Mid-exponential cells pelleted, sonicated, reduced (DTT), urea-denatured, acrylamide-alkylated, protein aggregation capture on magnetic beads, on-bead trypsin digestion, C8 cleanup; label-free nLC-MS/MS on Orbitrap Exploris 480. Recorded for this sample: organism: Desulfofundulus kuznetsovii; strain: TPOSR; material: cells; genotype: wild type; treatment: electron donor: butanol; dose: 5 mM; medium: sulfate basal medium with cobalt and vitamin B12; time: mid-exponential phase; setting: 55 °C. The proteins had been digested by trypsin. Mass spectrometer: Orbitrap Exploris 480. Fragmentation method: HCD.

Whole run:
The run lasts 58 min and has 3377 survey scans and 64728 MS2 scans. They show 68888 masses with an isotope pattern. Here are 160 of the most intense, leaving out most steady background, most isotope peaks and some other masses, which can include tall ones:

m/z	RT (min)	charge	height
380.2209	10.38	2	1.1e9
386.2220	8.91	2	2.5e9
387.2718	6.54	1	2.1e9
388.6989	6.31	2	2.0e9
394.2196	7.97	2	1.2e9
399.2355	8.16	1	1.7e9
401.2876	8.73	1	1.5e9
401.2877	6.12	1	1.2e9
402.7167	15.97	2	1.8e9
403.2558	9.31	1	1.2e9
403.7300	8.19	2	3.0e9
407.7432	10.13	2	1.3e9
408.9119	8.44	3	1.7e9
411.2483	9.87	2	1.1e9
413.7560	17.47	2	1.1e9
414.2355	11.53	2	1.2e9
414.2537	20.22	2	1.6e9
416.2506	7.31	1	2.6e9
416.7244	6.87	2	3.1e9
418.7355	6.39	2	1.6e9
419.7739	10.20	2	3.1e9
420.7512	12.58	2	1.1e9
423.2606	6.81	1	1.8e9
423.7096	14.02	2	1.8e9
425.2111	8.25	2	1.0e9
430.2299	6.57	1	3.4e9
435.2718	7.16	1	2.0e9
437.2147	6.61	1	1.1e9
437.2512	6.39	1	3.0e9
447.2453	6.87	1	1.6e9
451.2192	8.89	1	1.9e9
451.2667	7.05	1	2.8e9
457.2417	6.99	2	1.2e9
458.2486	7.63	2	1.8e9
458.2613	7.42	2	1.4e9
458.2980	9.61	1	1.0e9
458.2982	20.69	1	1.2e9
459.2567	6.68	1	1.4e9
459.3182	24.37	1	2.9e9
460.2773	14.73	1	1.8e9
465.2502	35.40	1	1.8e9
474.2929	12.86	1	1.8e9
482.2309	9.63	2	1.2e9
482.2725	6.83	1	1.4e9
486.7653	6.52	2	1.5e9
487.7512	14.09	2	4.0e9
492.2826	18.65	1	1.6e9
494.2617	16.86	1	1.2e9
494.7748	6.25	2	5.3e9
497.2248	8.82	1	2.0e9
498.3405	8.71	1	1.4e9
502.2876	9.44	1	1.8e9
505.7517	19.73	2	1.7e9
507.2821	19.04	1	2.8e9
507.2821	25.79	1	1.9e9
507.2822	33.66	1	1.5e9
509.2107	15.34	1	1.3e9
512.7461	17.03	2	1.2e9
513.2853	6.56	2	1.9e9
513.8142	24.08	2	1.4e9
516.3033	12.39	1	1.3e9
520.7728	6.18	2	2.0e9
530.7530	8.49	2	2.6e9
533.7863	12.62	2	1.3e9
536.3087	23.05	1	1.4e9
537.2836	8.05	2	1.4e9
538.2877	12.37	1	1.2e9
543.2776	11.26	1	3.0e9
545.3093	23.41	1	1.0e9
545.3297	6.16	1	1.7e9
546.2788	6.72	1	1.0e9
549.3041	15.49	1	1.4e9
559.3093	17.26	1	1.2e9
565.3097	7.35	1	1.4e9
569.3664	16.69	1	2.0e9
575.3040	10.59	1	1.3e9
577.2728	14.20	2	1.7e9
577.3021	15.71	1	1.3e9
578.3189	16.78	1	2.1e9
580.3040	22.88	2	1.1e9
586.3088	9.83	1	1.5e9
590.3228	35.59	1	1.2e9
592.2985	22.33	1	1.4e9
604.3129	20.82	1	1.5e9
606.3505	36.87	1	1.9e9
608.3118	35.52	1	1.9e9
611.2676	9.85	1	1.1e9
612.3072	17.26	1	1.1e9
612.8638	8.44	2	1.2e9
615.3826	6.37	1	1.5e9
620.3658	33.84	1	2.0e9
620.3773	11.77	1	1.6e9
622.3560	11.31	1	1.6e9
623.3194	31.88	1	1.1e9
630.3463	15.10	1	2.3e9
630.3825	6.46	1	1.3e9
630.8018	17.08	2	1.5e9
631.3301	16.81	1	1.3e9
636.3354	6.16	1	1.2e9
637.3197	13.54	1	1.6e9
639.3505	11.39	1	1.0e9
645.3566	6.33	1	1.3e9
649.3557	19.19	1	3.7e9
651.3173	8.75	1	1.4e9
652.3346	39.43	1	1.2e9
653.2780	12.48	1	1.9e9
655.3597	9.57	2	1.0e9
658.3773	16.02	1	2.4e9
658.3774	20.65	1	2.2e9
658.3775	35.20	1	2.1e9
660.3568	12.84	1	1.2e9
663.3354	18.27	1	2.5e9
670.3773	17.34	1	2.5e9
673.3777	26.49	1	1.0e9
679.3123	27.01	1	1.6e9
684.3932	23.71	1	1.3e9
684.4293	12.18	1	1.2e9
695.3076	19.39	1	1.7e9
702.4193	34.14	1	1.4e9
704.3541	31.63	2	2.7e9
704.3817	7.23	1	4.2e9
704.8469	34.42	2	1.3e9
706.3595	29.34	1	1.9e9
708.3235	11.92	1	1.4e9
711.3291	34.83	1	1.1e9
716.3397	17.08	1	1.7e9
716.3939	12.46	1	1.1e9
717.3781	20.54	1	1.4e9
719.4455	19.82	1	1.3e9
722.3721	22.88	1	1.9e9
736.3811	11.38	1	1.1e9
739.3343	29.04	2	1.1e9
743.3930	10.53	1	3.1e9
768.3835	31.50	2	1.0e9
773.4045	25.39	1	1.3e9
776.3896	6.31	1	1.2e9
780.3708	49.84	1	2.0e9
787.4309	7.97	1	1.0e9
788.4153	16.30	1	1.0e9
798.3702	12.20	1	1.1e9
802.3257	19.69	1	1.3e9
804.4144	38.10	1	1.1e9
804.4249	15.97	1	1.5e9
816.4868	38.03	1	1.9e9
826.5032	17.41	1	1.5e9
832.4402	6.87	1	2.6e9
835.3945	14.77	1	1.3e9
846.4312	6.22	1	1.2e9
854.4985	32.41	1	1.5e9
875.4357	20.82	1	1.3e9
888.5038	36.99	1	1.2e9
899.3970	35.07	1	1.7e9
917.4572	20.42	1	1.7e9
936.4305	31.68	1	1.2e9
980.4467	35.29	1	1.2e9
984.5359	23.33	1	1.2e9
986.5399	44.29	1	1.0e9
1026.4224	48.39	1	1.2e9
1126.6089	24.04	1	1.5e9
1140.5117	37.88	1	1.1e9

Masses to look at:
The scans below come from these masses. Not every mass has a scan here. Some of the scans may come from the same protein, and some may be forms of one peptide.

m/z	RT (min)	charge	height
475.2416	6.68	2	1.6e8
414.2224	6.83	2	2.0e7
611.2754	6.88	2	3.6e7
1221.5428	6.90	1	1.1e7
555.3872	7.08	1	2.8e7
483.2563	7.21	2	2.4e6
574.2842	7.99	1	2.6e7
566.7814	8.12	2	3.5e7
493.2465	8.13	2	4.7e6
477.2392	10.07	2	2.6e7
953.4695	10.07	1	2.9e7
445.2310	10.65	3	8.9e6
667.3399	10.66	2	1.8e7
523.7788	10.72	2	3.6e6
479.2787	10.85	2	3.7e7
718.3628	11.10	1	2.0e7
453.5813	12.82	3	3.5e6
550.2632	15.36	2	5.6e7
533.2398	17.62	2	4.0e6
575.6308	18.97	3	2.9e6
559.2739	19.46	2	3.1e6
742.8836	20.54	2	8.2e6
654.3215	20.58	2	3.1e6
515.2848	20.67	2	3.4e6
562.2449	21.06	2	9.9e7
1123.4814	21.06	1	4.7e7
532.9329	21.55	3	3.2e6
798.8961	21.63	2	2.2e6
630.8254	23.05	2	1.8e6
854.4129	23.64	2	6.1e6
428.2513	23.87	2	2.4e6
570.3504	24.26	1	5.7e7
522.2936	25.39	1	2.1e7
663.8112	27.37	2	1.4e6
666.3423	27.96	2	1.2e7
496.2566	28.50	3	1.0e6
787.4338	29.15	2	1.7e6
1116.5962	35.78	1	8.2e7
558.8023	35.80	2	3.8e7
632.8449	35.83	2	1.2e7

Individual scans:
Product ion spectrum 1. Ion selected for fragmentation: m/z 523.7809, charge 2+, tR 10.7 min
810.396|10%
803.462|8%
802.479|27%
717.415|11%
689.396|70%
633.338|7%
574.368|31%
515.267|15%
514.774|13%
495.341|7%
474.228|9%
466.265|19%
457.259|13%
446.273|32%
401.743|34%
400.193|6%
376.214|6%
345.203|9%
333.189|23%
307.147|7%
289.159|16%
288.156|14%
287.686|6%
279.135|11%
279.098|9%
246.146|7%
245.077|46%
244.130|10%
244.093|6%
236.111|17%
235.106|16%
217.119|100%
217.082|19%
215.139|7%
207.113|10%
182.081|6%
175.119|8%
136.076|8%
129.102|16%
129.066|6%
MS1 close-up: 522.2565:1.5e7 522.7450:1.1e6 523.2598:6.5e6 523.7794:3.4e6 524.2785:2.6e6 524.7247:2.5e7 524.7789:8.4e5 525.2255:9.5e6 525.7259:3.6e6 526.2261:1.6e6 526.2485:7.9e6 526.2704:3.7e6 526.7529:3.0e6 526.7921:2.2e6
Fragment matches: [(175.119, "y(1)"), (333.189, "y(3)"), (446.273, "y(4)"), (574.368, "y(5)"), (287.686, "y(5) 2+"), (689.396, "y(6)"), (345.203, "y(6) 2+"), (802.479, "y(7)"), (401.743, "y(7) 2+"), (466.265, "y(8) 2+"), (245.077, "b(2)"), (457.259, "y(8)-H2O 2+"), (217.082, "a(2)"), (514.774, "parent-H2O 2+"), (515.267, "parent-NH3 2+"), (244.130, "DK internal")]
Best candidate: DEIDKIASR
Match probability: 0.99

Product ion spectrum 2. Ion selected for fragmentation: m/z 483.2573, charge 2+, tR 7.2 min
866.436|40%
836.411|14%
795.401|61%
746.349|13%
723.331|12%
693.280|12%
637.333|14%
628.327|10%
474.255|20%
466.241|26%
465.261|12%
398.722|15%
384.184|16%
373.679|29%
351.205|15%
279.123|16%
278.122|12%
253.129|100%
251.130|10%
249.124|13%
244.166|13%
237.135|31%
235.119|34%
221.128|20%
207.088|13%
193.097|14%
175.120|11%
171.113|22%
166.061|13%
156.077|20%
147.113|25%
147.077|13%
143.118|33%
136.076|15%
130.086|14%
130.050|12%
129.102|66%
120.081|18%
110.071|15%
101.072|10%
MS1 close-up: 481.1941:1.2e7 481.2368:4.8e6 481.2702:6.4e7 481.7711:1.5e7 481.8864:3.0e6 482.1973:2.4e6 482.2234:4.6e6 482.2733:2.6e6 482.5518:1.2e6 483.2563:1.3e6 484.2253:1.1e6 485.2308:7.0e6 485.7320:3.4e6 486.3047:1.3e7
Fragment matches: [(147.113, "y(1)"), (351.205, "y(3)"), (637.333, "y(6)"), (795.401, "y(8)"), (866.436, "y(9)"), (171.113, "b(2)"), (129.102, "y(1)-H2O"), (130.086, "y(1)-NH3"), (143.118, "a(2)"), (474.255, "parent-H2O 2+"), (101.072, "imm Q"), (120.081, "imm F")]
Best candidate: VAGTGQTGFK
Match probability: 0.99

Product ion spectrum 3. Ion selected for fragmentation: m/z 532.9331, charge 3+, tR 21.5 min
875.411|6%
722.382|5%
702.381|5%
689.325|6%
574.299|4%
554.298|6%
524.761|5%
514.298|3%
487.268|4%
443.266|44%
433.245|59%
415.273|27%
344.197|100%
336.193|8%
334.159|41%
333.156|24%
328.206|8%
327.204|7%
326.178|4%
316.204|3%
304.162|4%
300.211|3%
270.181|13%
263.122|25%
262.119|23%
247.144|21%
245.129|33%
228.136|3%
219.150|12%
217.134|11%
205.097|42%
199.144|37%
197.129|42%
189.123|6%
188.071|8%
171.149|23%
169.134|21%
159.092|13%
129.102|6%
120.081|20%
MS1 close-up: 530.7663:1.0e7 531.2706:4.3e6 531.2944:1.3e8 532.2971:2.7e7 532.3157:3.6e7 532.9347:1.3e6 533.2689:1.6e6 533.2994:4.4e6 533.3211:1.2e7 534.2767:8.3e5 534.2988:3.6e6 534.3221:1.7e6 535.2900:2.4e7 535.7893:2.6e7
Fragment matches: [(487.268, "y(4)"), (574.299, "y(5)"), (689.325, "y(6)"), (875.411, "y(7)"), (554.298, "b(6)"), (326.178, "b(7) 2+"), (722.382, "b(8)"), (129.102, "y(1)-H2O"), (159.092, "imm W")]
Best candidate: AAKPGEPAWDSPWGK
Match probability: 0.90

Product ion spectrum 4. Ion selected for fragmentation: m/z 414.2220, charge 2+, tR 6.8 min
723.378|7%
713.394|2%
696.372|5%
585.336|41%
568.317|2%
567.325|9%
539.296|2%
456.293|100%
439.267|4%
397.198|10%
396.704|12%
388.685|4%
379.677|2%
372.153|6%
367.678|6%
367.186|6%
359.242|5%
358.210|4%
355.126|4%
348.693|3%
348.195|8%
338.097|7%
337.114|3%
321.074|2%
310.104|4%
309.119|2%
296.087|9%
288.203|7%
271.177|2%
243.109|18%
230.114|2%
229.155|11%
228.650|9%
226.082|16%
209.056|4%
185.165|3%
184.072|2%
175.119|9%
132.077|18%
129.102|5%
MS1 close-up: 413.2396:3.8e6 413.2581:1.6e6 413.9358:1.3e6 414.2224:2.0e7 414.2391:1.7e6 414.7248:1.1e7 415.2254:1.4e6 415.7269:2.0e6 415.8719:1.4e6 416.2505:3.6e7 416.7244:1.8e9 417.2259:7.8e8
Fragment matches: [(175.119, "y(1)"), (288.203, "y(2)"), (359.242, "y(3)"), (456.293, "y(4)"), (228.650, "y(4) 2+"), (585.336, "y(5)"), (713.394, "y(6)"), (243.109, "b(2)"), (372.153, "b(3)"), (271.177, "y(2)-NH3"), (439.267, "y(4)-NH3"), (567.325, "y(5)-H2O"), (696.372, "y(6)-NH3"), (348.195, "y(6)-H2O 2+"), (226.082, "b(2)-NH3"), (355.126, "b(3)-NH3")]
Best candidate: NQEPALR
Match probability: 0.99

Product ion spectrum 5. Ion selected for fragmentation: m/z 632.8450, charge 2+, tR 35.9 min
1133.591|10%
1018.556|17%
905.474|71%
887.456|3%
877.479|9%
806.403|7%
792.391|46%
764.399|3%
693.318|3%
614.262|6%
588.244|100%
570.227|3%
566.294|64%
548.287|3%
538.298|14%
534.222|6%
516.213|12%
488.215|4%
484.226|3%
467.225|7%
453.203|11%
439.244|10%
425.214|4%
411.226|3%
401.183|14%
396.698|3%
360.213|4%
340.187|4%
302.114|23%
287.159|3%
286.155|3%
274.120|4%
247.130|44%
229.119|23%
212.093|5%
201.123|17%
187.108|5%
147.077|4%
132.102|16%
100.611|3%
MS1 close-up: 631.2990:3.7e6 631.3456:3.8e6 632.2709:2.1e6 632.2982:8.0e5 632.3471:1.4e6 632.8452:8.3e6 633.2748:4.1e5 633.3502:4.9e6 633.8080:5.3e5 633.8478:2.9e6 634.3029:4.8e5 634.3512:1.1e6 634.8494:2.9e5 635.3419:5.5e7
Fragment matches: [(132.102, "y(1)"), (247.130, "y(2)"), (360.213, "y(3)"), (187.108, "b(2)"), (566.294, "b(5)"), (792.391, "b(7)"), (396.698, "b(7) 2+"), (905.474, "b(8)"), (1018.556, "b(9)"), (1133.591, "b(10)"), (229.119, "y(2)-H2O"), (548.287, "b(5)-H2O"), (887.456, "b(8)-H2O"), (538.298, "a(5)"), (764.399, "a(7)"), (877.479, "a(8)"), (340.187, "LPE internal"), (467.225, "SEHL internal")]
Best candidate: VSEHLPEIIDL
Match probability: 0.99

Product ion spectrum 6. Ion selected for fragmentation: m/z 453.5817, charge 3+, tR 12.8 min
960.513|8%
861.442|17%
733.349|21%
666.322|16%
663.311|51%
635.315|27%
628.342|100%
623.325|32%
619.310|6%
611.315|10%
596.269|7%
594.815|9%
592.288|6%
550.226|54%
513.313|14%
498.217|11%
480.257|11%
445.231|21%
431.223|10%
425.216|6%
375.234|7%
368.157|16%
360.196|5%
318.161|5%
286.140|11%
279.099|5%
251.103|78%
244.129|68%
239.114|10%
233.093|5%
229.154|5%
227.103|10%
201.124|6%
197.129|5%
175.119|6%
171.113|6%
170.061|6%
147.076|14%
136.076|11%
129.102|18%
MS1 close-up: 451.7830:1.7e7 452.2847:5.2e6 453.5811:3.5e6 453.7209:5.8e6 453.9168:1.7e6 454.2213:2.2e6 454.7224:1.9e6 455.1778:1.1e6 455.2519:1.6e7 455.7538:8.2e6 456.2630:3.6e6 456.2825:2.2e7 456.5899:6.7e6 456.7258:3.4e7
Fragment matches: [(175.119, "y(1)"), (375.234, "y(3)"), (619.310, "y(5)"), (733.349, "y(6)"), (861.442, "y(7)"), (431.223, "y(7) 2+"), (960.513, "y(8)"), (594.815, "y(10) 2+"), (623.325, "y(11) 2+"), (171.113, "b(2)"), (286.140, "b(3)")]
Best candidate: LGDIVKNEDLSR
Match probability: 0.99

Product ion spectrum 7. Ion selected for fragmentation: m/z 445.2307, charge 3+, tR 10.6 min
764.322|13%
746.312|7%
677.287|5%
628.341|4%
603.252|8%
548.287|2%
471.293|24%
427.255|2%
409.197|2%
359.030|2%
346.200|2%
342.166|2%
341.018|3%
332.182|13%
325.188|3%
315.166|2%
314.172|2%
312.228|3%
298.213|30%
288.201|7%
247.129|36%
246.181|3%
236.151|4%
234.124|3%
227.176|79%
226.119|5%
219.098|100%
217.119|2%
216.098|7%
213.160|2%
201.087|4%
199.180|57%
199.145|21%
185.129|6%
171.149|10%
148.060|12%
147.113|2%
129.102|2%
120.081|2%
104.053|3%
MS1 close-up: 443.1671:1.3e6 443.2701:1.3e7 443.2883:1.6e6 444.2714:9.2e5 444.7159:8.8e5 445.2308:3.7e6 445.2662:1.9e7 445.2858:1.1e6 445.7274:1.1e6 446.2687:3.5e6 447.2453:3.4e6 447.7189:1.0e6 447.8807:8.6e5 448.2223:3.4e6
Fragment matches: [(147.113, "y(1)"), (246.181, "y(2)"), (471.293, "y(4)"), (236.151, "y(4) 2+"), (677.287, "b(5)"), (764.322, "b(6)"), (129.102, "y(1)-H2O"), (746.312, "b(6)-H2O"), (120.081, "imm F")]
Best candidate: FREEDSVPQVK
Match probability: 0.90

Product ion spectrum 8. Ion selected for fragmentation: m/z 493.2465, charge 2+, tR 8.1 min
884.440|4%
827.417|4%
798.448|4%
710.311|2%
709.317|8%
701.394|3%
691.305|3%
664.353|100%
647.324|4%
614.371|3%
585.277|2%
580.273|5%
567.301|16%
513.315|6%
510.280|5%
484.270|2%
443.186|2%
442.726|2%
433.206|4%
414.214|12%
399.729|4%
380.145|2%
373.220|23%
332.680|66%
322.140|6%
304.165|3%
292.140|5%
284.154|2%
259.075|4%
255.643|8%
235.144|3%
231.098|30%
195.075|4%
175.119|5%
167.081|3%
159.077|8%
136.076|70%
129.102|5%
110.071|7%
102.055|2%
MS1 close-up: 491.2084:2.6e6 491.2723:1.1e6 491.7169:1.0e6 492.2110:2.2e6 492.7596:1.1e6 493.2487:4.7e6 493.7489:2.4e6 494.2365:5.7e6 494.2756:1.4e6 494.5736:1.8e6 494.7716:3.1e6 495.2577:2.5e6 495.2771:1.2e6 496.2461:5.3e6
Fragment matches: [(175.119, "y(1)"), (373.220, "y(3)"), (510.280, "y(4)"), (255.643, "y(4) 2+"), (567.301, "y(5)"), (284.154, "y(5) 2+"), (664.353, "y(6)"), (332.680, "y(6) 2+"), (827.417, "y(7)"), (414.214, "y(7) 2+"), (884.440, "y(8)"), (442.726, "y(8) 2+"), (159.077, "b(2)"), (322.140, "b(3)"), (647.324, "y(6)-NH3"), (292.140, "PGH internal"), (110.071, "imm H"), (136.076, "imm Y")]
Best candidate: TGYPGHPTR
Match probability: 0.99

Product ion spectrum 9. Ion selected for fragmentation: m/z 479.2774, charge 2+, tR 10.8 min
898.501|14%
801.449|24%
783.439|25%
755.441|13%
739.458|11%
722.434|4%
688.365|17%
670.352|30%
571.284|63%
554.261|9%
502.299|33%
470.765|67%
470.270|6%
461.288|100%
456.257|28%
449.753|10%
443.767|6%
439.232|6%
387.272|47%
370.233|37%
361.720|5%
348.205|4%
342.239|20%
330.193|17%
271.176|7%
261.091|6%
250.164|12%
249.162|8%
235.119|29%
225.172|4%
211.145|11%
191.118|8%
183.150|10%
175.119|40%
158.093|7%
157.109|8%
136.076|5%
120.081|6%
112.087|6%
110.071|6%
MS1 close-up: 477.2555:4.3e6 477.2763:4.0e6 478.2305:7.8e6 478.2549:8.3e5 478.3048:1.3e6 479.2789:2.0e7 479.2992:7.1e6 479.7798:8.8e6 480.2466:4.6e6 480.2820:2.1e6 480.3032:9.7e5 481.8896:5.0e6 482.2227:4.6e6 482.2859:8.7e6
Fragment matches: [(175.119, "y(1)"), (387.272, "y(3)"), (502.299, "y(4)"), (688.365, "y(6)"), (801.449, "y(7)"), (456.257, "b(4)"), (571.284, "b(5)"), (670.352, "b(6)"), (783.439, "b(7)"), (157.109, "y(1)-H2O"), (158.093, "y(1)-NH3"), (271.176, "y(2)-NH3"), (439.232, "b(4)-NH3"), (554.261, "b(5)-NH3"), (755.441, "a(7)"), (470.270, "parent-H2O 2+"), (470.765, "parent-NH3 2+"), (112.087, "imm R-NH3")]
Best candidate: RLADDVIR
Match probability: 0.50
Runners-up: RIADDVLR (0.45)
These differ only by I and L, which have the same mass.

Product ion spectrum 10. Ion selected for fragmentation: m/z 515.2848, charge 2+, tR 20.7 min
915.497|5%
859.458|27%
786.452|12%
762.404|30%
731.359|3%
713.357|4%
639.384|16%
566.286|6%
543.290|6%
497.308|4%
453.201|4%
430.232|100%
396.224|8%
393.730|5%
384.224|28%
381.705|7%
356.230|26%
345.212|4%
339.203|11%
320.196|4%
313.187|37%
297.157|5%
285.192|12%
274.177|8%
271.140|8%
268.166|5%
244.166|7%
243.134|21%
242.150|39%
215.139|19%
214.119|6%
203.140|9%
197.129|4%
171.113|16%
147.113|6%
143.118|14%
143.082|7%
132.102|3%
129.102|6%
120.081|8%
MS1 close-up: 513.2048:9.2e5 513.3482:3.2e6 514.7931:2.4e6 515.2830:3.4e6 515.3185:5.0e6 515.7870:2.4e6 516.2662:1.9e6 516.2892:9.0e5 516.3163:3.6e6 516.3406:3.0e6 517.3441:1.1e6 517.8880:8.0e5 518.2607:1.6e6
Fragment matches: [(147.113, "y(1)"), (762.404, "y(6)"), (381.705, "y(6) 2+"), (859.458, "y(7)"), (430.232, "y(7) 2+"), (171.113, "b(2)"), (268.166, "b(3)"), (129.102, "y(1)-H2O"), (143.118, "a(2)"), (453.201, "PPEE internal"), (566.286, "PPEEI internal"), (120.081, "imm F")]
Best candidate: VAPPEEIFK
Match probability: 0.40

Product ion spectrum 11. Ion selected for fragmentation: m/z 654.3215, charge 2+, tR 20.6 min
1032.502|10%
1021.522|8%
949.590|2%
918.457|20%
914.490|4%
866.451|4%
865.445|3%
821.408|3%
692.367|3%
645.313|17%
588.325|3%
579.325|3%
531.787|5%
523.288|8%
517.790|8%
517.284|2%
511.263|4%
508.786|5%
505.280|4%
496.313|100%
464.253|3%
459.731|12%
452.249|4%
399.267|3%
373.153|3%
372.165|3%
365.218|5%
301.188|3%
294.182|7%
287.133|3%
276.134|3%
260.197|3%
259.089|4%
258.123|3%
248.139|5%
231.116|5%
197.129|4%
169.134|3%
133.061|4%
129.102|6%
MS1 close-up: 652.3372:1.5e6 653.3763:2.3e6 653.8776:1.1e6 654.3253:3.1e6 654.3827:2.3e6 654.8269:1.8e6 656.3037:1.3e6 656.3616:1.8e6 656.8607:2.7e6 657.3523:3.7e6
Fragment matches: [(301.188, "y(3)"), (464.253, "y(4)"), (692.367, "y(6)"), (821.408, "y(7)"), (918.457, "y(8)"), (459.731, "y(8) 2+"), (1032.502, "y(9)"), (276.134, "b(2)"), (129.102, "y(1)-H2O"), (258.123, "b(2)-H2O"), (372.165, "b(3)-H2O"), (373.153, "b(3)-NH3"), (248.139, "a(2)"), (645.313, "parent-H2O 2+")]
Best candidate: QFNPEEVYGPK
Match probability: 0.99

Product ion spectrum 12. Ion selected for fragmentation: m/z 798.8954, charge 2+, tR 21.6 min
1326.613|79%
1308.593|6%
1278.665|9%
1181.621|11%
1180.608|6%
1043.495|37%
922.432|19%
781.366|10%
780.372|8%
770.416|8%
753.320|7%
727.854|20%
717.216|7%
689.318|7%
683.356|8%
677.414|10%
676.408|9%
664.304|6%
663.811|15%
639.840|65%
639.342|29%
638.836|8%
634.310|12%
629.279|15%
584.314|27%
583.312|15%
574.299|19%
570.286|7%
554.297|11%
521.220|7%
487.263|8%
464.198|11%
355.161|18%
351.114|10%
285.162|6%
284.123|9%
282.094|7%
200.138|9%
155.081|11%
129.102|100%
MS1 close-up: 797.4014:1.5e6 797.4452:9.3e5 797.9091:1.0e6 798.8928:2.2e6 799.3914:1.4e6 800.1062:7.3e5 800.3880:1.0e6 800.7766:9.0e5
The same neutral mass as scan 3, in a different charge state and at about the same time. Recurring here: scan 3's b(6), y(4), y(5) and y(6).
Fragment matches: [(487.263, "y(4)"), (574.299, "y(5)"), (689.318, "y(6)"), (1043.495, "y(9)"), (1326.613, "y(12)"), (663.811, "y(12) 2+"), (727.854, "y(13) 2+"), (554.297, "b(6)"), (129.102, "y(1)-H2O"), (1308.593, "y(12)-H2O"), (634.310, "b(7)-NH3"), (284.123, "PGE internal"), (355.161, "GEPA internal")]
Best candidate: AAKPGEPAWDSPWGK
Match probability: 0.90

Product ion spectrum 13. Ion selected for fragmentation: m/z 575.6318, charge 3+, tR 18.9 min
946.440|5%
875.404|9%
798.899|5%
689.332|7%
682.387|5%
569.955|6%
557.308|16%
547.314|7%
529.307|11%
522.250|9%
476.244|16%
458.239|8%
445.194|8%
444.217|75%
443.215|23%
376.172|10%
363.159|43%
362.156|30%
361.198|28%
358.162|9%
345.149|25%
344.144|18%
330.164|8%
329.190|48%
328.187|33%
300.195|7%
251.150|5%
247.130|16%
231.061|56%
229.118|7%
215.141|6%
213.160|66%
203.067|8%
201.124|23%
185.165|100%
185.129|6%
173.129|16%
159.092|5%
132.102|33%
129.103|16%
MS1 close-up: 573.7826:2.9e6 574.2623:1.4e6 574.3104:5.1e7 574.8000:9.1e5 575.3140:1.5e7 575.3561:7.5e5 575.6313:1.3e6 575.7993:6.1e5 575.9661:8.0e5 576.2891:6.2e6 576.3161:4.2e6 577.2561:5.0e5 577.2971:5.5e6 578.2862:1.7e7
Fragment matches: [(875.404, "y(7)"), (946.440, "y(8)"), (522.250, "y(9) 2+"), (798.899, "y(15) 2+"), (682.387, "b(7)"), (129.103, "y(1)-H2O"), (569.955, "parent-NH3 3+"), (159.092, "imm W")]
Best candidate: KAAKPGEPAWDSPWGK
Match probability: 0.90

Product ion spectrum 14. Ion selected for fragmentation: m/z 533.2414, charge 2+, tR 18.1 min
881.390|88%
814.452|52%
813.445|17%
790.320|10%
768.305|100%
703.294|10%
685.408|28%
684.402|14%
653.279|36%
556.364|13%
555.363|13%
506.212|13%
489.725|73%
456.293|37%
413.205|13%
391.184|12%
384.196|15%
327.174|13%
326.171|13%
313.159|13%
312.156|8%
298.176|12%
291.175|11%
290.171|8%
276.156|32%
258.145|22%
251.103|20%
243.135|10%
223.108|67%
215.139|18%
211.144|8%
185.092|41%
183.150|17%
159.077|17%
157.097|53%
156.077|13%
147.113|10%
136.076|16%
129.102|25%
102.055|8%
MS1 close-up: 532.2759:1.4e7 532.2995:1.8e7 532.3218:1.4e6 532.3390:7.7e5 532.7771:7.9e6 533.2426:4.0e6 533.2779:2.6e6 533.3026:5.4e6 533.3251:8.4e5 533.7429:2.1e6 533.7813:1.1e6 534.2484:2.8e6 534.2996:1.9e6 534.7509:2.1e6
Fragment matches: [(147.113, "y(1)"), (276.156, "y(2)"), (391.184, "y(3)"), (506.212, "y(4)"), (653.279, "y(5)"), (768.305, "y(6)"), (881.390, "y(7)"), (489.725, "y(8) 2+"), (185.092, "b(2)"), (298.176, "b(3)"), (413.205, "b(4)"), (790.320, "b(7)"), (129.102, "y(1)-H2O"), (258.145, "y(2)-H2O"), (157.097, "a(2)"), (183.150, "PL-CO internal"), (211.144, "PL internal"), (326.171, "PLD internal"), (703.294, "PLDFDD internal"), (102.055, "imm E")]
Best candidate: SPLDFDDEK
Match probability: 0.99

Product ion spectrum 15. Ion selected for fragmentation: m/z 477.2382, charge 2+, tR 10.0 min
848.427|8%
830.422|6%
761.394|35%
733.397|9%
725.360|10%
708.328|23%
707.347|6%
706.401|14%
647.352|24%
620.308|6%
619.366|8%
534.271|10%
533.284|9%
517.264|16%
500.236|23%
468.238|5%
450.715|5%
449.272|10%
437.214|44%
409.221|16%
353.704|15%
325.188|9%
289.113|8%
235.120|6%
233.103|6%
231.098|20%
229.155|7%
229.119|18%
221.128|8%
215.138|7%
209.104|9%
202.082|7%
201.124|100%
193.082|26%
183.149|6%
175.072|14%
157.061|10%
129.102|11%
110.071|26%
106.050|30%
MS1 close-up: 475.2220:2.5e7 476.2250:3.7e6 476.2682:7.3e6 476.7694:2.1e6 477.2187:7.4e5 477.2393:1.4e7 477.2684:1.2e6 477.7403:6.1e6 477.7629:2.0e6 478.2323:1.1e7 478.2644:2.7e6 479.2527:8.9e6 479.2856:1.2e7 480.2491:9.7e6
Fragment matches: [(106.050, "y(1)"), (193.082, "y(2)"), (517.264, "y(5)"), (725.360, "y(7)"), (229.119, "b(2)"), (437.214, "b(4)"), (534.271, "b(5)"), (647.352, "b(6)"), (761.394, "b(7)"), (848.427, "b(8)"), (175.072, "y(2)-H2O"), (289.113, "y(3)-H2O"), (500.236, "y(5)-NH3"), (707.347, "y(7)-H2O"), (708.328, "y(7)-NH3"), (830.422, "b(8)-H2O"), (201.124, "a(2)"), (409.221, "a(4)"), (733.397, "a(7)"), (468.238, "parent-H2O 2+"), (202.082, "NS internal"), (209.104, "AH internal"), (235.120, "HP internal"), (325.188, "PIN internal"), (110.071, "imm H")]
Best candidate: DIAHPINSS
Match probability: 0.99

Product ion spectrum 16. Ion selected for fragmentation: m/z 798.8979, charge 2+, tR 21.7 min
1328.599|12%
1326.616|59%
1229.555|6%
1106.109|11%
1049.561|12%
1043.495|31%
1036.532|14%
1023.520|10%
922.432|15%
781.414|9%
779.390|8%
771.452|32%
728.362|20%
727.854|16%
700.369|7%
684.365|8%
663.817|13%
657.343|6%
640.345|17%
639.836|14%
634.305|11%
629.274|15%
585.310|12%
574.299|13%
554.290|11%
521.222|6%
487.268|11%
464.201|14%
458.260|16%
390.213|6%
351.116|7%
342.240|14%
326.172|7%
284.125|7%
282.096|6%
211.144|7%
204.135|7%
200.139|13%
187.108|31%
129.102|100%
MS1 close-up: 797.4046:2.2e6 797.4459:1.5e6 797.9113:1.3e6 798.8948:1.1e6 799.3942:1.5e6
Same neutral mass as scan 3, at another charge and at about the same time. Recurring here: scan 3's b(6), b(7) 2+, y(4) and y(5).
Fragment matches: [(204.135, "y(2)"), (390.213, "y(3)"), (487.268, "y(4)"), (574.299, "y(5)"), (1043.495, "y(9)"), (1229.555, "y(11)"), (1326.616, "y(12)"), (663.817, "y(12) 2+"), (727.854, "y(13) 2+"), (554.290, "b(6)"), (326.172, "b(7) 2+"), (129.102, "y(1)-H2O"), (187.108, "y(2)-NH3"), (284.125, "PGE internal"), (728.362, "y(13) 2+ isotope")]
Best candidate: AAKPGEPAWDSPWGK
Match probability: 0.99

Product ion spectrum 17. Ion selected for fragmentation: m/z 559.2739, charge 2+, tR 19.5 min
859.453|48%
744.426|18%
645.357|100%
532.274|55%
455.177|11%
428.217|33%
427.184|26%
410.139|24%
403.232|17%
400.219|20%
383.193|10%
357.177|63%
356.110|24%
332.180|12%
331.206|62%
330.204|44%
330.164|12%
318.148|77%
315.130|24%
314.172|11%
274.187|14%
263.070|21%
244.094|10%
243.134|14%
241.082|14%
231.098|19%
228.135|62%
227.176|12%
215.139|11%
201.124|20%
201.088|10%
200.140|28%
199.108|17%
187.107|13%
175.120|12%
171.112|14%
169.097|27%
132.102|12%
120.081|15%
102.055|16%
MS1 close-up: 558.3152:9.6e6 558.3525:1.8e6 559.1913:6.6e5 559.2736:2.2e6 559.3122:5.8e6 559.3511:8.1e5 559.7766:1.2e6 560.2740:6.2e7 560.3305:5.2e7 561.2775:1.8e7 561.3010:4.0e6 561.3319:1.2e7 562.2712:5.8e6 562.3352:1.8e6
Fragment matches: [(175.120, "y(1)"), (274.187, "y(2)"), (403.232, "y(3)"), (532.274, "y(4)"), (645.357, "y(5)"), (744.426, "y(6)"), (859.453, "y(7)"), (241.082, "b(2)-H2O"), (356.110, "b(3)-H2O"), (455.177, "b(4)-H2O"), (102.055, "a(1)"), (231.098, "a(2)")]
Best candidate: EEDVLEEVR
Match probability: 0.99

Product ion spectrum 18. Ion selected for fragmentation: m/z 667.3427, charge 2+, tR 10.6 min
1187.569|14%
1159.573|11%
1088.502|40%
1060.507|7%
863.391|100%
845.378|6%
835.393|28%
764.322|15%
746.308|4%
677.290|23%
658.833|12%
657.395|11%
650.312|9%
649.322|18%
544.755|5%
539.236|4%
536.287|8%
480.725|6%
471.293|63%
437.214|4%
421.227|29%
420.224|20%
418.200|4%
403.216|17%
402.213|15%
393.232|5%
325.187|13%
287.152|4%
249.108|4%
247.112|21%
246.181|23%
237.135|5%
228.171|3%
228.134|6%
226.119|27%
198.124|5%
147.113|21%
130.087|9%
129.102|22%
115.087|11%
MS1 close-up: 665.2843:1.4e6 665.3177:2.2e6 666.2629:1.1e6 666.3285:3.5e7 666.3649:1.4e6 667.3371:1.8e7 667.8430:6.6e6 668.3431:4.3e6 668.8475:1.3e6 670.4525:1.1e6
The same neutral mass as scan 7, in a different charge state and at about the same time. The peaks in common include that scan's b(5), b(6), y(1), y(2) and y(4).
Fragment matches: [(147.113, "y(1)"), (246.181, "y(2)"), (471.293, "y(4)"), (657.395, "y(6)"), (677.290, "b(5)"), (764.322, "b(6)"), (863.391, "b(7)"), (480.725, "b(8) 2+"), (1088.502, "b(9)"), (544.755, "b(9) 2+"), (1187.569, "b(10)"), (129.102, "y(1)-H2O"), (130.087, "y(1)-NH3"), (228.171, "y(2)-H2O"), (287.152, "b(2)-NH3"), (746.308, "b(6)-H2O"), (845.378, "b(7)-H2O"), (835.393, "a(7)"), (1060.507, "a(9)"), (1159.573, "a(10)"), (658.833, "parent-NH3 2+"), (198.124, "PQ-CO internal"), (226.119, "PQ internal"), (228.134, "QV internal"), (325.187, "VPQ internal")]
Best candidate: FREEDSVPQVK
Match probability: 0.99

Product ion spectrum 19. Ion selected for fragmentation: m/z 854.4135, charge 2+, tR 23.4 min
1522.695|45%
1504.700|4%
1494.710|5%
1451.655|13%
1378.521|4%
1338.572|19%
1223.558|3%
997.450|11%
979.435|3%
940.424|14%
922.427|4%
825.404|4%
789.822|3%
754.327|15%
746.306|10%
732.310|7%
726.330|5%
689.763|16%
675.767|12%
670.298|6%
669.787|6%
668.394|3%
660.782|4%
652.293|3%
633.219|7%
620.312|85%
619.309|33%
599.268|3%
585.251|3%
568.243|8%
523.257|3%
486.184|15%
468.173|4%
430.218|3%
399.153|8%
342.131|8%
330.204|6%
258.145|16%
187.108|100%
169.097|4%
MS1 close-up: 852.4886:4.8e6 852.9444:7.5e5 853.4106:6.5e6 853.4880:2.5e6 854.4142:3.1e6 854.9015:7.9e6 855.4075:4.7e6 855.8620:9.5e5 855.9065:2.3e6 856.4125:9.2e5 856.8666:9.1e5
Fragment matches: [(997.450, "y(10)"), (1223.558, "y(12)"), (1338.572, "y(13)"), (669.787, "y(13) 2+"), (1451.655, "y(14)"), (726.330, "y(14) 2+"), (1504.700, "b(15)"), (187.108, "y(2)-NH3"), (746.306, "y(8)-NH3"), (979.435, "y(10)-H2O"), (660.782, "y(13)-H2O 2+"), (342.131, "DPE internal")]
Best candidate: KAGIDPEPHEGMAGNGK
Match probability: 0.40

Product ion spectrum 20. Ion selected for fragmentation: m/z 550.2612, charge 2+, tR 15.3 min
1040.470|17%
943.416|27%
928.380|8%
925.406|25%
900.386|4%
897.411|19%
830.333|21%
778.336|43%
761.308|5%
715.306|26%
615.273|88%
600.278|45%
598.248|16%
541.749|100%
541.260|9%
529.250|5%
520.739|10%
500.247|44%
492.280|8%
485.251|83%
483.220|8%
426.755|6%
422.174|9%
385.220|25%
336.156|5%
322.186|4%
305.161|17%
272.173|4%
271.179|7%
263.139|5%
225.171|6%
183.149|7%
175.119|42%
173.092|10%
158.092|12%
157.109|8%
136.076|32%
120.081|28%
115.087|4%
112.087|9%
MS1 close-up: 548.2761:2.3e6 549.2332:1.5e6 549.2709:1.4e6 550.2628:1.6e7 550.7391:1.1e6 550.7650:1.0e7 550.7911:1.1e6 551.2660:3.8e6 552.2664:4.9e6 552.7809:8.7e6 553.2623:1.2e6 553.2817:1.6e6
Fragment matches: [(175.119, "y(1)"), (322.186, "y(2)"), (485.251, "y(3)"), (600.278, "y(4)"), (715.306, "y(5)"), (943.416, "y(7)"), (385.220, "b(3)"), (500.247, "b(4)"), (615.273, "b(5)"), (778.336, "b(6)"), (925.406, "b(7)"), (157.109, "y(1)-H2O"), (158.092, "y(1)-NH3"), (305.161, "y(2)-NH3"), (483.220, "b(4)-NH3"), (598.248, "b(5)-NH3"), (761.308, "b(6)-NH3"), (897.411, "a(7)"), (541.260, "parent-H2O 2+"), (541.749, "parent-NH3 2+"), (112.087, "imm R-NH3"), (120.081, "imm F"), (136.076, "imm Y")]
Best candidate: RVEDDYFR
Match probability: 0.70
Runners-up: RVDEDYFR (0.05)
These differ by one swap of neighbours.

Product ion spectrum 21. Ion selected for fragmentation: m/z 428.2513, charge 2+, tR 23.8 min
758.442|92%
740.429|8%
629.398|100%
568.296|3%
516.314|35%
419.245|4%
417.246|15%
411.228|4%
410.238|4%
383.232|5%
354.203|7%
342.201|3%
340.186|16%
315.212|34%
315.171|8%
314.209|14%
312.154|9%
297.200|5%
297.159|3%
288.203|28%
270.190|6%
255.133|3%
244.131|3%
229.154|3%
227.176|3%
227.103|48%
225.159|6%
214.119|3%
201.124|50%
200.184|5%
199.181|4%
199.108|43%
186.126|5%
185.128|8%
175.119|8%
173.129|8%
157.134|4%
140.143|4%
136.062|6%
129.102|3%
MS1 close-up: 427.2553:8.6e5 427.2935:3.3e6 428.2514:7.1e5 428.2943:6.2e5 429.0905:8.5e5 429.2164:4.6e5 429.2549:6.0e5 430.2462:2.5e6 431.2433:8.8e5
Fragment matches: [(175.119, "y(1)"), (288.203, "y(2)"), (417.246, "y(3)"), (516.314, "y(4)"), (629.398, "y(5)"), (758.442, "y(6)"), (227.103, "b(2)"), (340.186, "b(3)"), (568.296, "b(5)"), (740.429, "y(6)-H2O"), (199.108, "a(2)"), (419.245, "parent-H2O 2+"), (342.201, "ELV internal")]
Best candidate: PELVEIR
Match probability: 0.50
Runners-up: PELVELR (0.50)
These differ only by I and L, which have the same mass.

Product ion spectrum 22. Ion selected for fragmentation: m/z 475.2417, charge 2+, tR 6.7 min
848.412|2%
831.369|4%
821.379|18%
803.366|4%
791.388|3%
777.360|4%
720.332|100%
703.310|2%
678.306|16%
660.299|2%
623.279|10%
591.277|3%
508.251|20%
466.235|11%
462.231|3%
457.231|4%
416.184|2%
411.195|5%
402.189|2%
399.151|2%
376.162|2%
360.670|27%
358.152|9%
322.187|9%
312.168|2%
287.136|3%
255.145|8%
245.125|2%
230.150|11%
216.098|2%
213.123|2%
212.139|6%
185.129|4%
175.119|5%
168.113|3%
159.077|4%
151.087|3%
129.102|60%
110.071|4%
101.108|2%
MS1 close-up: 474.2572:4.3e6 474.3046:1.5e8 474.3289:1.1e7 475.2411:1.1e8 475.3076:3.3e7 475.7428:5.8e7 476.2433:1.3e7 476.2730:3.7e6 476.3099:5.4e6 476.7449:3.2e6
Fragment matches: [(175.119, "y(1)"), (322.187, "y(2)"), (508.251, "y(4)"), (623.279, "y(5)"), (720.332, "y(6)"), (360.670, "y(6) 2+"), (821.379, "y(7)"), (411.195, "y(7) 2+"), (230.150, "b(2)"), (703.310, "y(6)-NH3"), (803.366, "y(7)-H2O"), (402.189, "y(7)-H2O 2+"), (212.139, "b(2)-H2O"), (213.123, "b(2)-NH3"), (101.108, "a(1)"), (466.235, "parent-H2O 2+"), (399.151, "PDGE internal")]
Best candidate: KTPDGEFR
Match probability: 0.95

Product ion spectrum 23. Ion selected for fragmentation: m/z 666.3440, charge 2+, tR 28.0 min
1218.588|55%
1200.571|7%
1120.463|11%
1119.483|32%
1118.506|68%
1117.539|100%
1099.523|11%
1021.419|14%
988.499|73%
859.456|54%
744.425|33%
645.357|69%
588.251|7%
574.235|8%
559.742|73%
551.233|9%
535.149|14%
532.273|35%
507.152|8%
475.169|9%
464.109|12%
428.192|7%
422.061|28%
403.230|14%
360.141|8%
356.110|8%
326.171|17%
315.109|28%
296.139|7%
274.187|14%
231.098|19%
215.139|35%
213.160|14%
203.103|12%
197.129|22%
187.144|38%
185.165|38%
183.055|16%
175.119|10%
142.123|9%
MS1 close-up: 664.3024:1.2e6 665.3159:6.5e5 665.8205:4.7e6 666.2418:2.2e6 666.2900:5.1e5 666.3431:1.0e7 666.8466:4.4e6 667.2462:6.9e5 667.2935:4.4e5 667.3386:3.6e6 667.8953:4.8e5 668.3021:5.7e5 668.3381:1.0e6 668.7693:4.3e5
Relative to scan 17, this peptide measures about 214.14 Da heavier. The peaks in common include scan 17's y(1), y(2), y(3), y(4), y(5), y(6) and y(7).
Fragment matches: [(175.119, "y(1)"), (274.187, "y(2)"), (403.230, "y(3)"), (532.273, "y(4)"), (645.357, "y(5)"), (744.425, "y(6)"), (859.456, "y(7)"), (988.499, "y(8)"), (1117.539, "y(9)"), (1218.588, "y(10)"), (215.139, "b(2)"), (588.251, "b(5)"), (1099.523, "y(9)-H2O"), (1200.571, "y(10)-H2O"), (197.129, "b(2)-H2O"), (326.171, "b(3)-H2O"), (187.144, "a(2)"), (185.165, "VL-CO internal"), (203.103, "TE-CO internal"), (213.160, "VL internal"), (231.098, "TE internal"), (360.141, "TEE internal"), (475.169, "TEED internal")]
Best candidate: ITEEDVLEEVR
Match probability: 0.90

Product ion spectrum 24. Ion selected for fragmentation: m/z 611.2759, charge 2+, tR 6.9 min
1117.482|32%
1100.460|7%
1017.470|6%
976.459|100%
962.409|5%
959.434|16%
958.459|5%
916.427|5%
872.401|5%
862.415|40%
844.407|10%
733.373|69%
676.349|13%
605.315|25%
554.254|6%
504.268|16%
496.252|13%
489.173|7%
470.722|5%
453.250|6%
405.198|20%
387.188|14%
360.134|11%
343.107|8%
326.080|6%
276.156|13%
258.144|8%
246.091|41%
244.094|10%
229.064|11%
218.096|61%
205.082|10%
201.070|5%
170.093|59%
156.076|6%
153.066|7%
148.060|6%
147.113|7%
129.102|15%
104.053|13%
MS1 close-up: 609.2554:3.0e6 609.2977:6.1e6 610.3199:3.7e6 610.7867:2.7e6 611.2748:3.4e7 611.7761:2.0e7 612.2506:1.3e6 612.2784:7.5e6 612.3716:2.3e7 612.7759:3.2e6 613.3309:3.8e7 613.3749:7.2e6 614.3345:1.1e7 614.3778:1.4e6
Fragment matches: [(147.113, "y(1)"), (276.156, "y(2)"), (405.198, "y(3)"), (504.268, "y(4)"), (605.315, "y(5)"), (676.349, "y(6)"), (733.373, "y(7)"), (862.415, "y(8)"), (976.459, "y(9)"), (554.254, "y(10) 2+"), (246.091, "b(2)"), (360.134, "b(3)"), (489.173, "b(4)"), (129.102, "y(1)-H2O"), (258.144, "y(2)-H2O"), (387.188, "y(3)-H2O"), (844.407, "y(8)-H2O"), (959.434, "y(9)-NH3"), (229.064, "b(2)-NH3"), (343.107, "b(3)-NH3"), (218.096, "a(2)"), (244.094, "NE internal"), (104.053, "imm M")]
Best candidate: NMNEGATVEEK
Match probability: 0.99

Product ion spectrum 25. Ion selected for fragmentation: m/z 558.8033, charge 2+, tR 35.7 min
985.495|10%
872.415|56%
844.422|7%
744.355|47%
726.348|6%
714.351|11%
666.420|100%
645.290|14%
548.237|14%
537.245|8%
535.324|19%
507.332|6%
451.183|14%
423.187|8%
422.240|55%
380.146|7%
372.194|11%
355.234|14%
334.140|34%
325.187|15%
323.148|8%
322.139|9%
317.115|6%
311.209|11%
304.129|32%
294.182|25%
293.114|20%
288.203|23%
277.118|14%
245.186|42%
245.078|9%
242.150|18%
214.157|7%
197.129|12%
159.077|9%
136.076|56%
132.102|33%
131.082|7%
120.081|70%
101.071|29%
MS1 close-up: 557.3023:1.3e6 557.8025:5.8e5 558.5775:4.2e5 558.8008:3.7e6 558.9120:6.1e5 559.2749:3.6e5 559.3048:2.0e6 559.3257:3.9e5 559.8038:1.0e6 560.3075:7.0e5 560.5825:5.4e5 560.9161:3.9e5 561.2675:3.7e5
Fragment matches: [(132.102, "y(1)"), (245.186, "y(2)"), (666.420, "y(6)"), (159.077, "b(2)"), (322.139, "b(3)"), (451.183, "b(4)"), (548.237, "b(5)"), (645.290, "b(6)"), (744.355, "b(7)"), (872.415, "b(8)"), (985.495, "b(9)"), (355.234, "y(3)-H2O"), (304.129, "b(3)-H2O"), (726.348, "b(7)-H2O"), (131.082, "a(2)"), (423.187, "a(4)"), (844.422, "a(8)"), (197.129, "PV internal"), (214.157, "QL-CO internal"), (242.150, "QL internal"), (293.114, "YE internal"), (294.182, "PPV internal"), (325.187, "PVQ internal"), (380.146, "SYE internal"), (422.240, "PPVQ internal"), (535.324, "PPVQL internal"), (101.071, "imm Q"), (136.076, "imm Y")]
Best candidate: ASYEPPVQLL
Match probability: 0.99

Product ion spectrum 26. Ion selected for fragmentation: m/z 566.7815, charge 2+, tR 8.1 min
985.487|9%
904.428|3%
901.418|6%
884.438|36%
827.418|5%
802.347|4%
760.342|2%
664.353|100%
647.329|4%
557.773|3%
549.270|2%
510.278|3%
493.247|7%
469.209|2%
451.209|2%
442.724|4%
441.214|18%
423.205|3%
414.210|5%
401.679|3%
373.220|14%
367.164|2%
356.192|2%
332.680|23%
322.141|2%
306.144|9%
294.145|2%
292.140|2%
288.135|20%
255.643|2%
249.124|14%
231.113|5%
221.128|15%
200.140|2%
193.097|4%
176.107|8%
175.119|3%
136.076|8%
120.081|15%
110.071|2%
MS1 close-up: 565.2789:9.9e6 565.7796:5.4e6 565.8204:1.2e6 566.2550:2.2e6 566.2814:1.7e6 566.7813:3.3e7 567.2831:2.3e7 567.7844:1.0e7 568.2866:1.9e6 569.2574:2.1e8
Against scan 8, this peptide measures about 147.07 Da heavier. Shared peaks include scan 8's y(3), y(4), y(6), y(6) 2+, y(7), y(7) 2+, y(8) and y(8) 2+. Shifted by that mass: that scan's b(2) to 306.144 (b(3) here), b(3) to 469.209 (b(4) here).
Fragment matches: [(175.119, "y(1)"), (373.220, "y(3)"), (510.278, "y(4)"), (664.353, "y(6)"), (332.680, "y(6) 2+"), (827.418, "y(7)"), (414.210, "y(7) 2+"), (884.438, "y(8)"), (442.724, "y(8) 2+"), (985.487, "y(9)"), (493.247, "y(9) 2+"), (249.124, "b(2)"), (306.144, "b(3)"), (469.209, "b(4)"), (760.342, "b(7)"), (356.192, "y(3)-NH3"), (647.329, "y(6)-NH3"), (231.113, "b(2)-H2O"), (288.135, "b(3)-H2O"), (221.128, "a(2)"), (441.214, "a(4)"), (557.773, "parent-H2O 2+"), (292.140, "PGH internal"), (322.141, "TGY internal"), (110.071, "imm H"), (120.081, "imm F"), (136.076, "imm Y")]
Best candidate: FTGYPGHPTR
Match probability: 0.99

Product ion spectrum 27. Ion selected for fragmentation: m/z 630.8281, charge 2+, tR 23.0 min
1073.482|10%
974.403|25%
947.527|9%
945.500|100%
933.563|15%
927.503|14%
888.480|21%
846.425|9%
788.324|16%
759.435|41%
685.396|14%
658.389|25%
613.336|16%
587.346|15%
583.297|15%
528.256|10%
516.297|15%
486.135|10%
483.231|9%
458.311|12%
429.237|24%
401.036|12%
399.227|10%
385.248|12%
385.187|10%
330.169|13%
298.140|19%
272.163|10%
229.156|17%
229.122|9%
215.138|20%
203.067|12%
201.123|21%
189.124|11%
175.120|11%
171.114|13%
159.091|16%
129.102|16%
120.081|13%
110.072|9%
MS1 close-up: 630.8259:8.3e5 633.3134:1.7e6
Fragment matches: [(175.120, "y(1)"), (458.311, "y(4)"), (587.346, "y(5)"), (658.389, "y(6)"), (759.435, "y(7)"), (888.480, "y(8)"), (945.500, "y(9)"), (203.067, "b(2)"), (927.503, "y(9)-H2O"), (298.140, "b(3)-H2O")]
Best candidate: DSIGETAELVAR
Match probability: 0.99

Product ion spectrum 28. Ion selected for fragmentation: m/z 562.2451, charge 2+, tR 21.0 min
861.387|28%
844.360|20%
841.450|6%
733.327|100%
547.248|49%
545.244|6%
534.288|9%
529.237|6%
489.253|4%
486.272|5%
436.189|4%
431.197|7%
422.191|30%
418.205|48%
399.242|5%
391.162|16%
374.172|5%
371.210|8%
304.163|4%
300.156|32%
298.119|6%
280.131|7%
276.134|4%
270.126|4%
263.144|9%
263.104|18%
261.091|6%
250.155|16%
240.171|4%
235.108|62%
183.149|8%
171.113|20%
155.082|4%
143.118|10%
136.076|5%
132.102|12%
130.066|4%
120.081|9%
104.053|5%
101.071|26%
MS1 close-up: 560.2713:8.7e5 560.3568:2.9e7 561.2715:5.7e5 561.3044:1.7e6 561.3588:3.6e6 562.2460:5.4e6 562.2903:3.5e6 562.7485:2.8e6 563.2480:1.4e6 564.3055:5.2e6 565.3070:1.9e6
Fragment matches: [(304.163, "y(2)"), (418.205, "y(4)"), (547.248, "y(5)"), (733.327, "y(6)"), (861.387, "y(7)"), (431.197, "y(7) 2+"), (263.104, "b(2)"), (391.162, "b(3)"), (529.237, "y(5)-H2O"), (844.360, "y(7)-NH3"), (422.191, "y(7)-H2O 2+"), (235.108, "a(2)"), (276.134, "FQ internal"), (101.071, "imm Q"), (120.081, "imm F")]
Best candidate: DFQWEGGRE
Match probability: 0.99

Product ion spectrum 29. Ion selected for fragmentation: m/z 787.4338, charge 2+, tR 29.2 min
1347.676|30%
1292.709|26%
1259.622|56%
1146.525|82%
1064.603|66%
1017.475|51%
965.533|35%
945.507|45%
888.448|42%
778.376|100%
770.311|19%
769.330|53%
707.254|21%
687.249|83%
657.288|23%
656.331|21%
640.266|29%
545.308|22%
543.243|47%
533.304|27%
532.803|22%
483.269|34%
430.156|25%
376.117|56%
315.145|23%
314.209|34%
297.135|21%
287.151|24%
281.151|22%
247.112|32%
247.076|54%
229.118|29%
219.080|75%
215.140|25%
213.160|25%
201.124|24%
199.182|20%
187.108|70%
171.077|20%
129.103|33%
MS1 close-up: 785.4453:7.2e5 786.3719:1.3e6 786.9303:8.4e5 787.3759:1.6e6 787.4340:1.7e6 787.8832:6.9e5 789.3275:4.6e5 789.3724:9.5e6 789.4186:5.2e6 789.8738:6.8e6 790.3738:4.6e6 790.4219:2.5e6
Fragment matches: [(945.507, "y(9)"), (1347.676, "y(13)"), (314.209, "b(3)"), (199.182, "a(2)")]
Best candidate: IISDSIGETAELVAR
Match probability: 0.50

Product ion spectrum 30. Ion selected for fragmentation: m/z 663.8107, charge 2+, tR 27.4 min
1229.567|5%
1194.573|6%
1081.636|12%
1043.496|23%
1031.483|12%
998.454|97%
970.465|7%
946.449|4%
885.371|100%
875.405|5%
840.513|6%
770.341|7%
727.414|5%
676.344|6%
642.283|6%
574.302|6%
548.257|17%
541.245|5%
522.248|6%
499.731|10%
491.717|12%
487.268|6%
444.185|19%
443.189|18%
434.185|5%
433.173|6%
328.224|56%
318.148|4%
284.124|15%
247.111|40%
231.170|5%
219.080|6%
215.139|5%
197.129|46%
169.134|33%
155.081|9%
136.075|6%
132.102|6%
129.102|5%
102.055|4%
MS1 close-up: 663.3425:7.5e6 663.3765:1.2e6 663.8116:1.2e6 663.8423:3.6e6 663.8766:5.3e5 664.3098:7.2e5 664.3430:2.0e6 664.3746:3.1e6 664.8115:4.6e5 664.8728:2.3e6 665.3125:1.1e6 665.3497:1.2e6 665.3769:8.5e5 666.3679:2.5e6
Against scan 12, this peptide measures about 270.17 Da lighter. The peaks in common include that scan's y(4), y(5) and y(9). Moved by the same mass: scan 12's b(6) to 284.124 (b(3) here).
Fragment matches: [(487.268, "y(4)"), (574.302, "y(5)"), (875.405, "y(7)"), (946.449, "y(8)"), (1043.496, "y(9)"), (522.248, "y(9) 2+"), (1229.567, "y(11)"), (155.081, "b(2)"), (284.124, "b(3)"), (129.102, "y(1)-H2O"), (102.055, "imm E")]
Best candidate: PGEPAWDSPWGK
Match probability: 0.90

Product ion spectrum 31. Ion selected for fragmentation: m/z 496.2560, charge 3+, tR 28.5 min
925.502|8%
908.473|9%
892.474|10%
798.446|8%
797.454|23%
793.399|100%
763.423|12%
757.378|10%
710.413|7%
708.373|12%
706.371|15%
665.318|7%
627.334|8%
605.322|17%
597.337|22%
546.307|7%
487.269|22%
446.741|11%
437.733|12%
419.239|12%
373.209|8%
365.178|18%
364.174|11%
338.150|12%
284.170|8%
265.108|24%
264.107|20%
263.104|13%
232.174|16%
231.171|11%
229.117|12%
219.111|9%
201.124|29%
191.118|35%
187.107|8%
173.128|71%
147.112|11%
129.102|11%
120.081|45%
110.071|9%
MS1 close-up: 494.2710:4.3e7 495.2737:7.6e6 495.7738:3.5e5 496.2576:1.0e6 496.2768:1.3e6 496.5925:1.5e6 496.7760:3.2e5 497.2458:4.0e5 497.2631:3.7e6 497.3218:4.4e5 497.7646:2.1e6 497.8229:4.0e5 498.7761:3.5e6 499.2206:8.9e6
Fragment matches: [(147.112, "y(1)"), (597.337, "y(5)"), (710.413, "y(6)"), (797.454, "y(7)"), (925.502, "y(8)"), (708.373, "y(12) 2+"), (219.111, "b(2)"), (129.102, "y(1)-H2O"), (908.473, "y(8)-NH3"), (191.118, "a(2)"), (110.071, "imm H"), (120.081, "imm F")]
Best candidate: AFEDVQSIAEHLK
Match probability: 0.99

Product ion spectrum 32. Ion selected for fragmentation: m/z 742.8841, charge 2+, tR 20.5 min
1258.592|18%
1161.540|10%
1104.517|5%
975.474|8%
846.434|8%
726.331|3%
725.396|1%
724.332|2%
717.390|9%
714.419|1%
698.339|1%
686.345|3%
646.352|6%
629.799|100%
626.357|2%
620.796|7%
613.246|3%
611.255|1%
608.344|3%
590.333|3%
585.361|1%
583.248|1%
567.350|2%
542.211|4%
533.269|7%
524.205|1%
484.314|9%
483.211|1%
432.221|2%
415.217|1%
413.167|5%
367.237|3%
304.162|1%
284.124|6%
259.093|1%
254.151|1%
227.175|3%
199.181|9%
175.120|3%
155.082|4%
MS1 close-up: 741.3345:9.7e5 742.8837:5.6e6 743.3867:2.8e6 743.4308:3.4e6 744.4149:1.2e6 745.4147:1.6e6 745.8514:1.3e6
Fragment matches: [(175.120, "y(1)"), (304.162, "y(2)"), (432.221, "y(3)"), (533.269, "y(4)"), (646.352, "y(5)"), (717.390, "y(6)"), (846.434, "y(7)"), (975.474, "y(8)"), (1104.517, "y(9)"), (1161.540, "y(10)"), (1258.592, "y(11)"), (629.799, "y(11) 2+"), (686.345, "y(12) 2+"), (227.175, "b(2)"), (620.796, "y(11)-H2O 2+"), (199.181, "a(2)"), (155.082, "PG internal"), (259.093, "EE internal"), (284.124, "PGE internal"), (413.167, "PGEE internal"), (415.217, "EALT internal"), (542.211, "PGEEE internal"), (613.246, "PGEEEA internal")]
Best candidate: LLPGEEEALTQER
Match probability: 0.99

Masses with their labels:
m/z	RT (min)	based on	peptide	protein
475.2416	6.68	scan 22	KTPDGEFR	spoVG
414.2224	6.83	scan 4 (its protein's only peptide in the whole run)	NQEPALR	Maltodextrin phosphorylase (A0A1M6AL29) (rests on one peptide)
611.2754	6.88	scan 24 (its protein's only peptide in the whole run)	NMNEGATVEEK	Copper amine oxidase-like N-terminal domain-containing protein (A0A6N7IWI9) (rests on one peptide)
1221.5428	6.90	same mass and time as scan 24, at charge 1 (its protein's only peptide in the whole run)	NMNEGATVEEK	Copper amine oxidase-like N-terminal domain-containing protein (A0A6N7IWI9) (rests on one peptide)
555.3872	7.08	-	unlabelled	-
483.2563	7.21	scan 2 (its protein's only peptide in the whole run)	VAGTGQTGFK	CoA-substrate-specific enzyme activase, putative (A0A1M6LK93) (rests on one peptide)
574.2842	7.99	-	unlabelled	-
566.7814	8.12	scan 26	FTGYPGHPTR	NADH-quinone oxidoreductase subunit C (A0A1M6KVJ9)
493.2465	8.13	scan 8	TGYPGHPTR	NADH-quinone oxidoreductase subunit C (A0A1M6KVJ9)
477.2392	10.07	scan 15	DIAHPINSS	spoVG
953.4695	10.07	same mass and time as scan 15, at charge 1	DIAHPINSS	spoVG
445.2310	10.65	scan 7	FREEDSVPQVK	sepF
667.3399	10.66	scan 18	FREEDSVPQVK	sepF
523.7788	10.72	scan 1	DEIDKIASR	hslU
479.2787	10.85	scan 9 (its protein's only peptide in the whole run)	RLADDVIR (I or L uncertain)	ftsZ (rests on one peptide)
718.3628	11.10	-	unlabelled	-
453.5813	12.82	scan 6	LGDIVKNEDLSR	hslU
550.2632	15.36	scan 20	RVEDDYFR (uncertain)	-
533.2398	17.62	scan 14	SPLDFDDEK	cysS
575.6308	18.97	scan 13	KAAKPGEPAWDSPWGK	cysS
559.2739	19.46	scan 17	EEDVLEEVR	Antitoxin (A0A1M6FY58)
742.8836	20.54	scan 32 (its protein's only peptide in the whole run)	LLPGEEEALTQER	DNA repair protein RecN (A0A1M6I6M8) (rests on one peptide)
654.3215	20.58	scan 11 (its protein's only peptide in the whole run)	QFNPEEVYGPK	hisI (rests on one peptide)
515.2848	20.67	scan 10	VAPPEEIFK (only a guess)	Putative pyruvate, phosphate dikinase regulatory protein (A0A1M4UZC7), if the peptide is right
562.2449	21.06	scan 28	DFQWEGGRE	NADH-quinone oxidoreductase subunit C (A0A1M6KVJ9)
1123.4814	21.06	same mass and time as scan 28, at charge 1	DFQWEGGRE	NADH-quinone oxidoreductase subunit C (A0A1M6KVJ9)
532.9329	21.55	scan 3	AAKPGEPAWDSPWGK	cysS
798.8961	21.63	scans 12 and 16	AAKPGEPAWDSPWGK	cysS
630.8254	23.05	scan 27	DSIGETAELVAR	Putative pyruvate, phosphate dikinase regulatory protein (A0A1M4UZC7)
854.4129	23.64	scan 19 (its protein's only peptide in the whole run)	KAGIDPEPHEGMAGNGK (only a guess)	DUF1018 domain-containing protein (A0A4P6HLF9), if the peptide is right (rests on one peptide)
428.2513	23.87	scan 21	PELVEIR (I or L uncertain)	rqcH
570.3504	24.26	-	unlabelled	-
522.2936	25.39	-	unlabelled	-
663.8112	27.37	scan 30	PGEPAWDSPWGK	cysS
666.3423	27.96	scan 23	ITEEDVLEEVR	Antitoxin (A0A1M6FY58)
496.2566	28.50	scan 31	AFEDVQSIAEHLK	sepF
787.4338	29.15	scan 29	IISDSIGETAELVAR (uncertain)	Putative pyruvate, phosphate dikinase regulatory protein (A0A1M4UZC7), if the peptide is right
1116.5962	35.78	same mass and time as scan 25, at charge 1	ASYEPPVQLL	NADH-quinone oxidoreductase subunit C (A0A1M6KVJ9)
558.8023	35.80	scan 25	ASYEPPVQLL	NADH-quinone oxidoreductase subunit C (A0A1M6KVJ9)
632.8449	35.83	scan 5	VSEHLPEIIDL	cysS

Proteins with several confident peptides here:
- Scans 1 and 6: 2 peptides of ATP-dependent protease ATPase subunit HslU (hslU, A0A1M6EY39, Desulfofundulus thermosubterraneus). These scans cover residues 282-290 and 455-466 of its 469 residues.
- Scans 3, 5, 12, 13, 14, 16 and 30: 5 peptides of Cysteine--tRNA ligase (cysS, A0A1M6G3N2, Desulfofundulus thermosubterraneus). These scans cover residues 113-123, 183-198 and 298-306 of its 483 residues.
- Scans 7, 18 and 31: 2 peptides of Cell division protein SepF (sepF, A0A1M6CFT1, Desulfofundulus thermosubterraneus). These scans cover residues 28-38 and 61-73 of its 143 residues.
- Scans 8, 25, 26 and 28: 4 peptides of NADH-quinone oxidoreductase subunit C (SAMN02745219_02981, A0A1M6KVJ9, Desulfofundulus thermosubterraneus). These scans cover residues 2-11, 120-129 and 144-152 of its 152 residues.
- Scans 15 and 22: 2 peptides of Putative septation protein SpoVG (spoVG, A0A1M6CUM7, Desulfofundulus thermosubterraneus). These scans cover residues 51-67 of its 84 residues.
- Scans 17 and 23: 2 peptides of Antitoxin (SAMN02745219_01594, A0A1M6FY58, Desulfofundulus thermosubterraneus). These scans cover residues 77-87 of its 98 residues.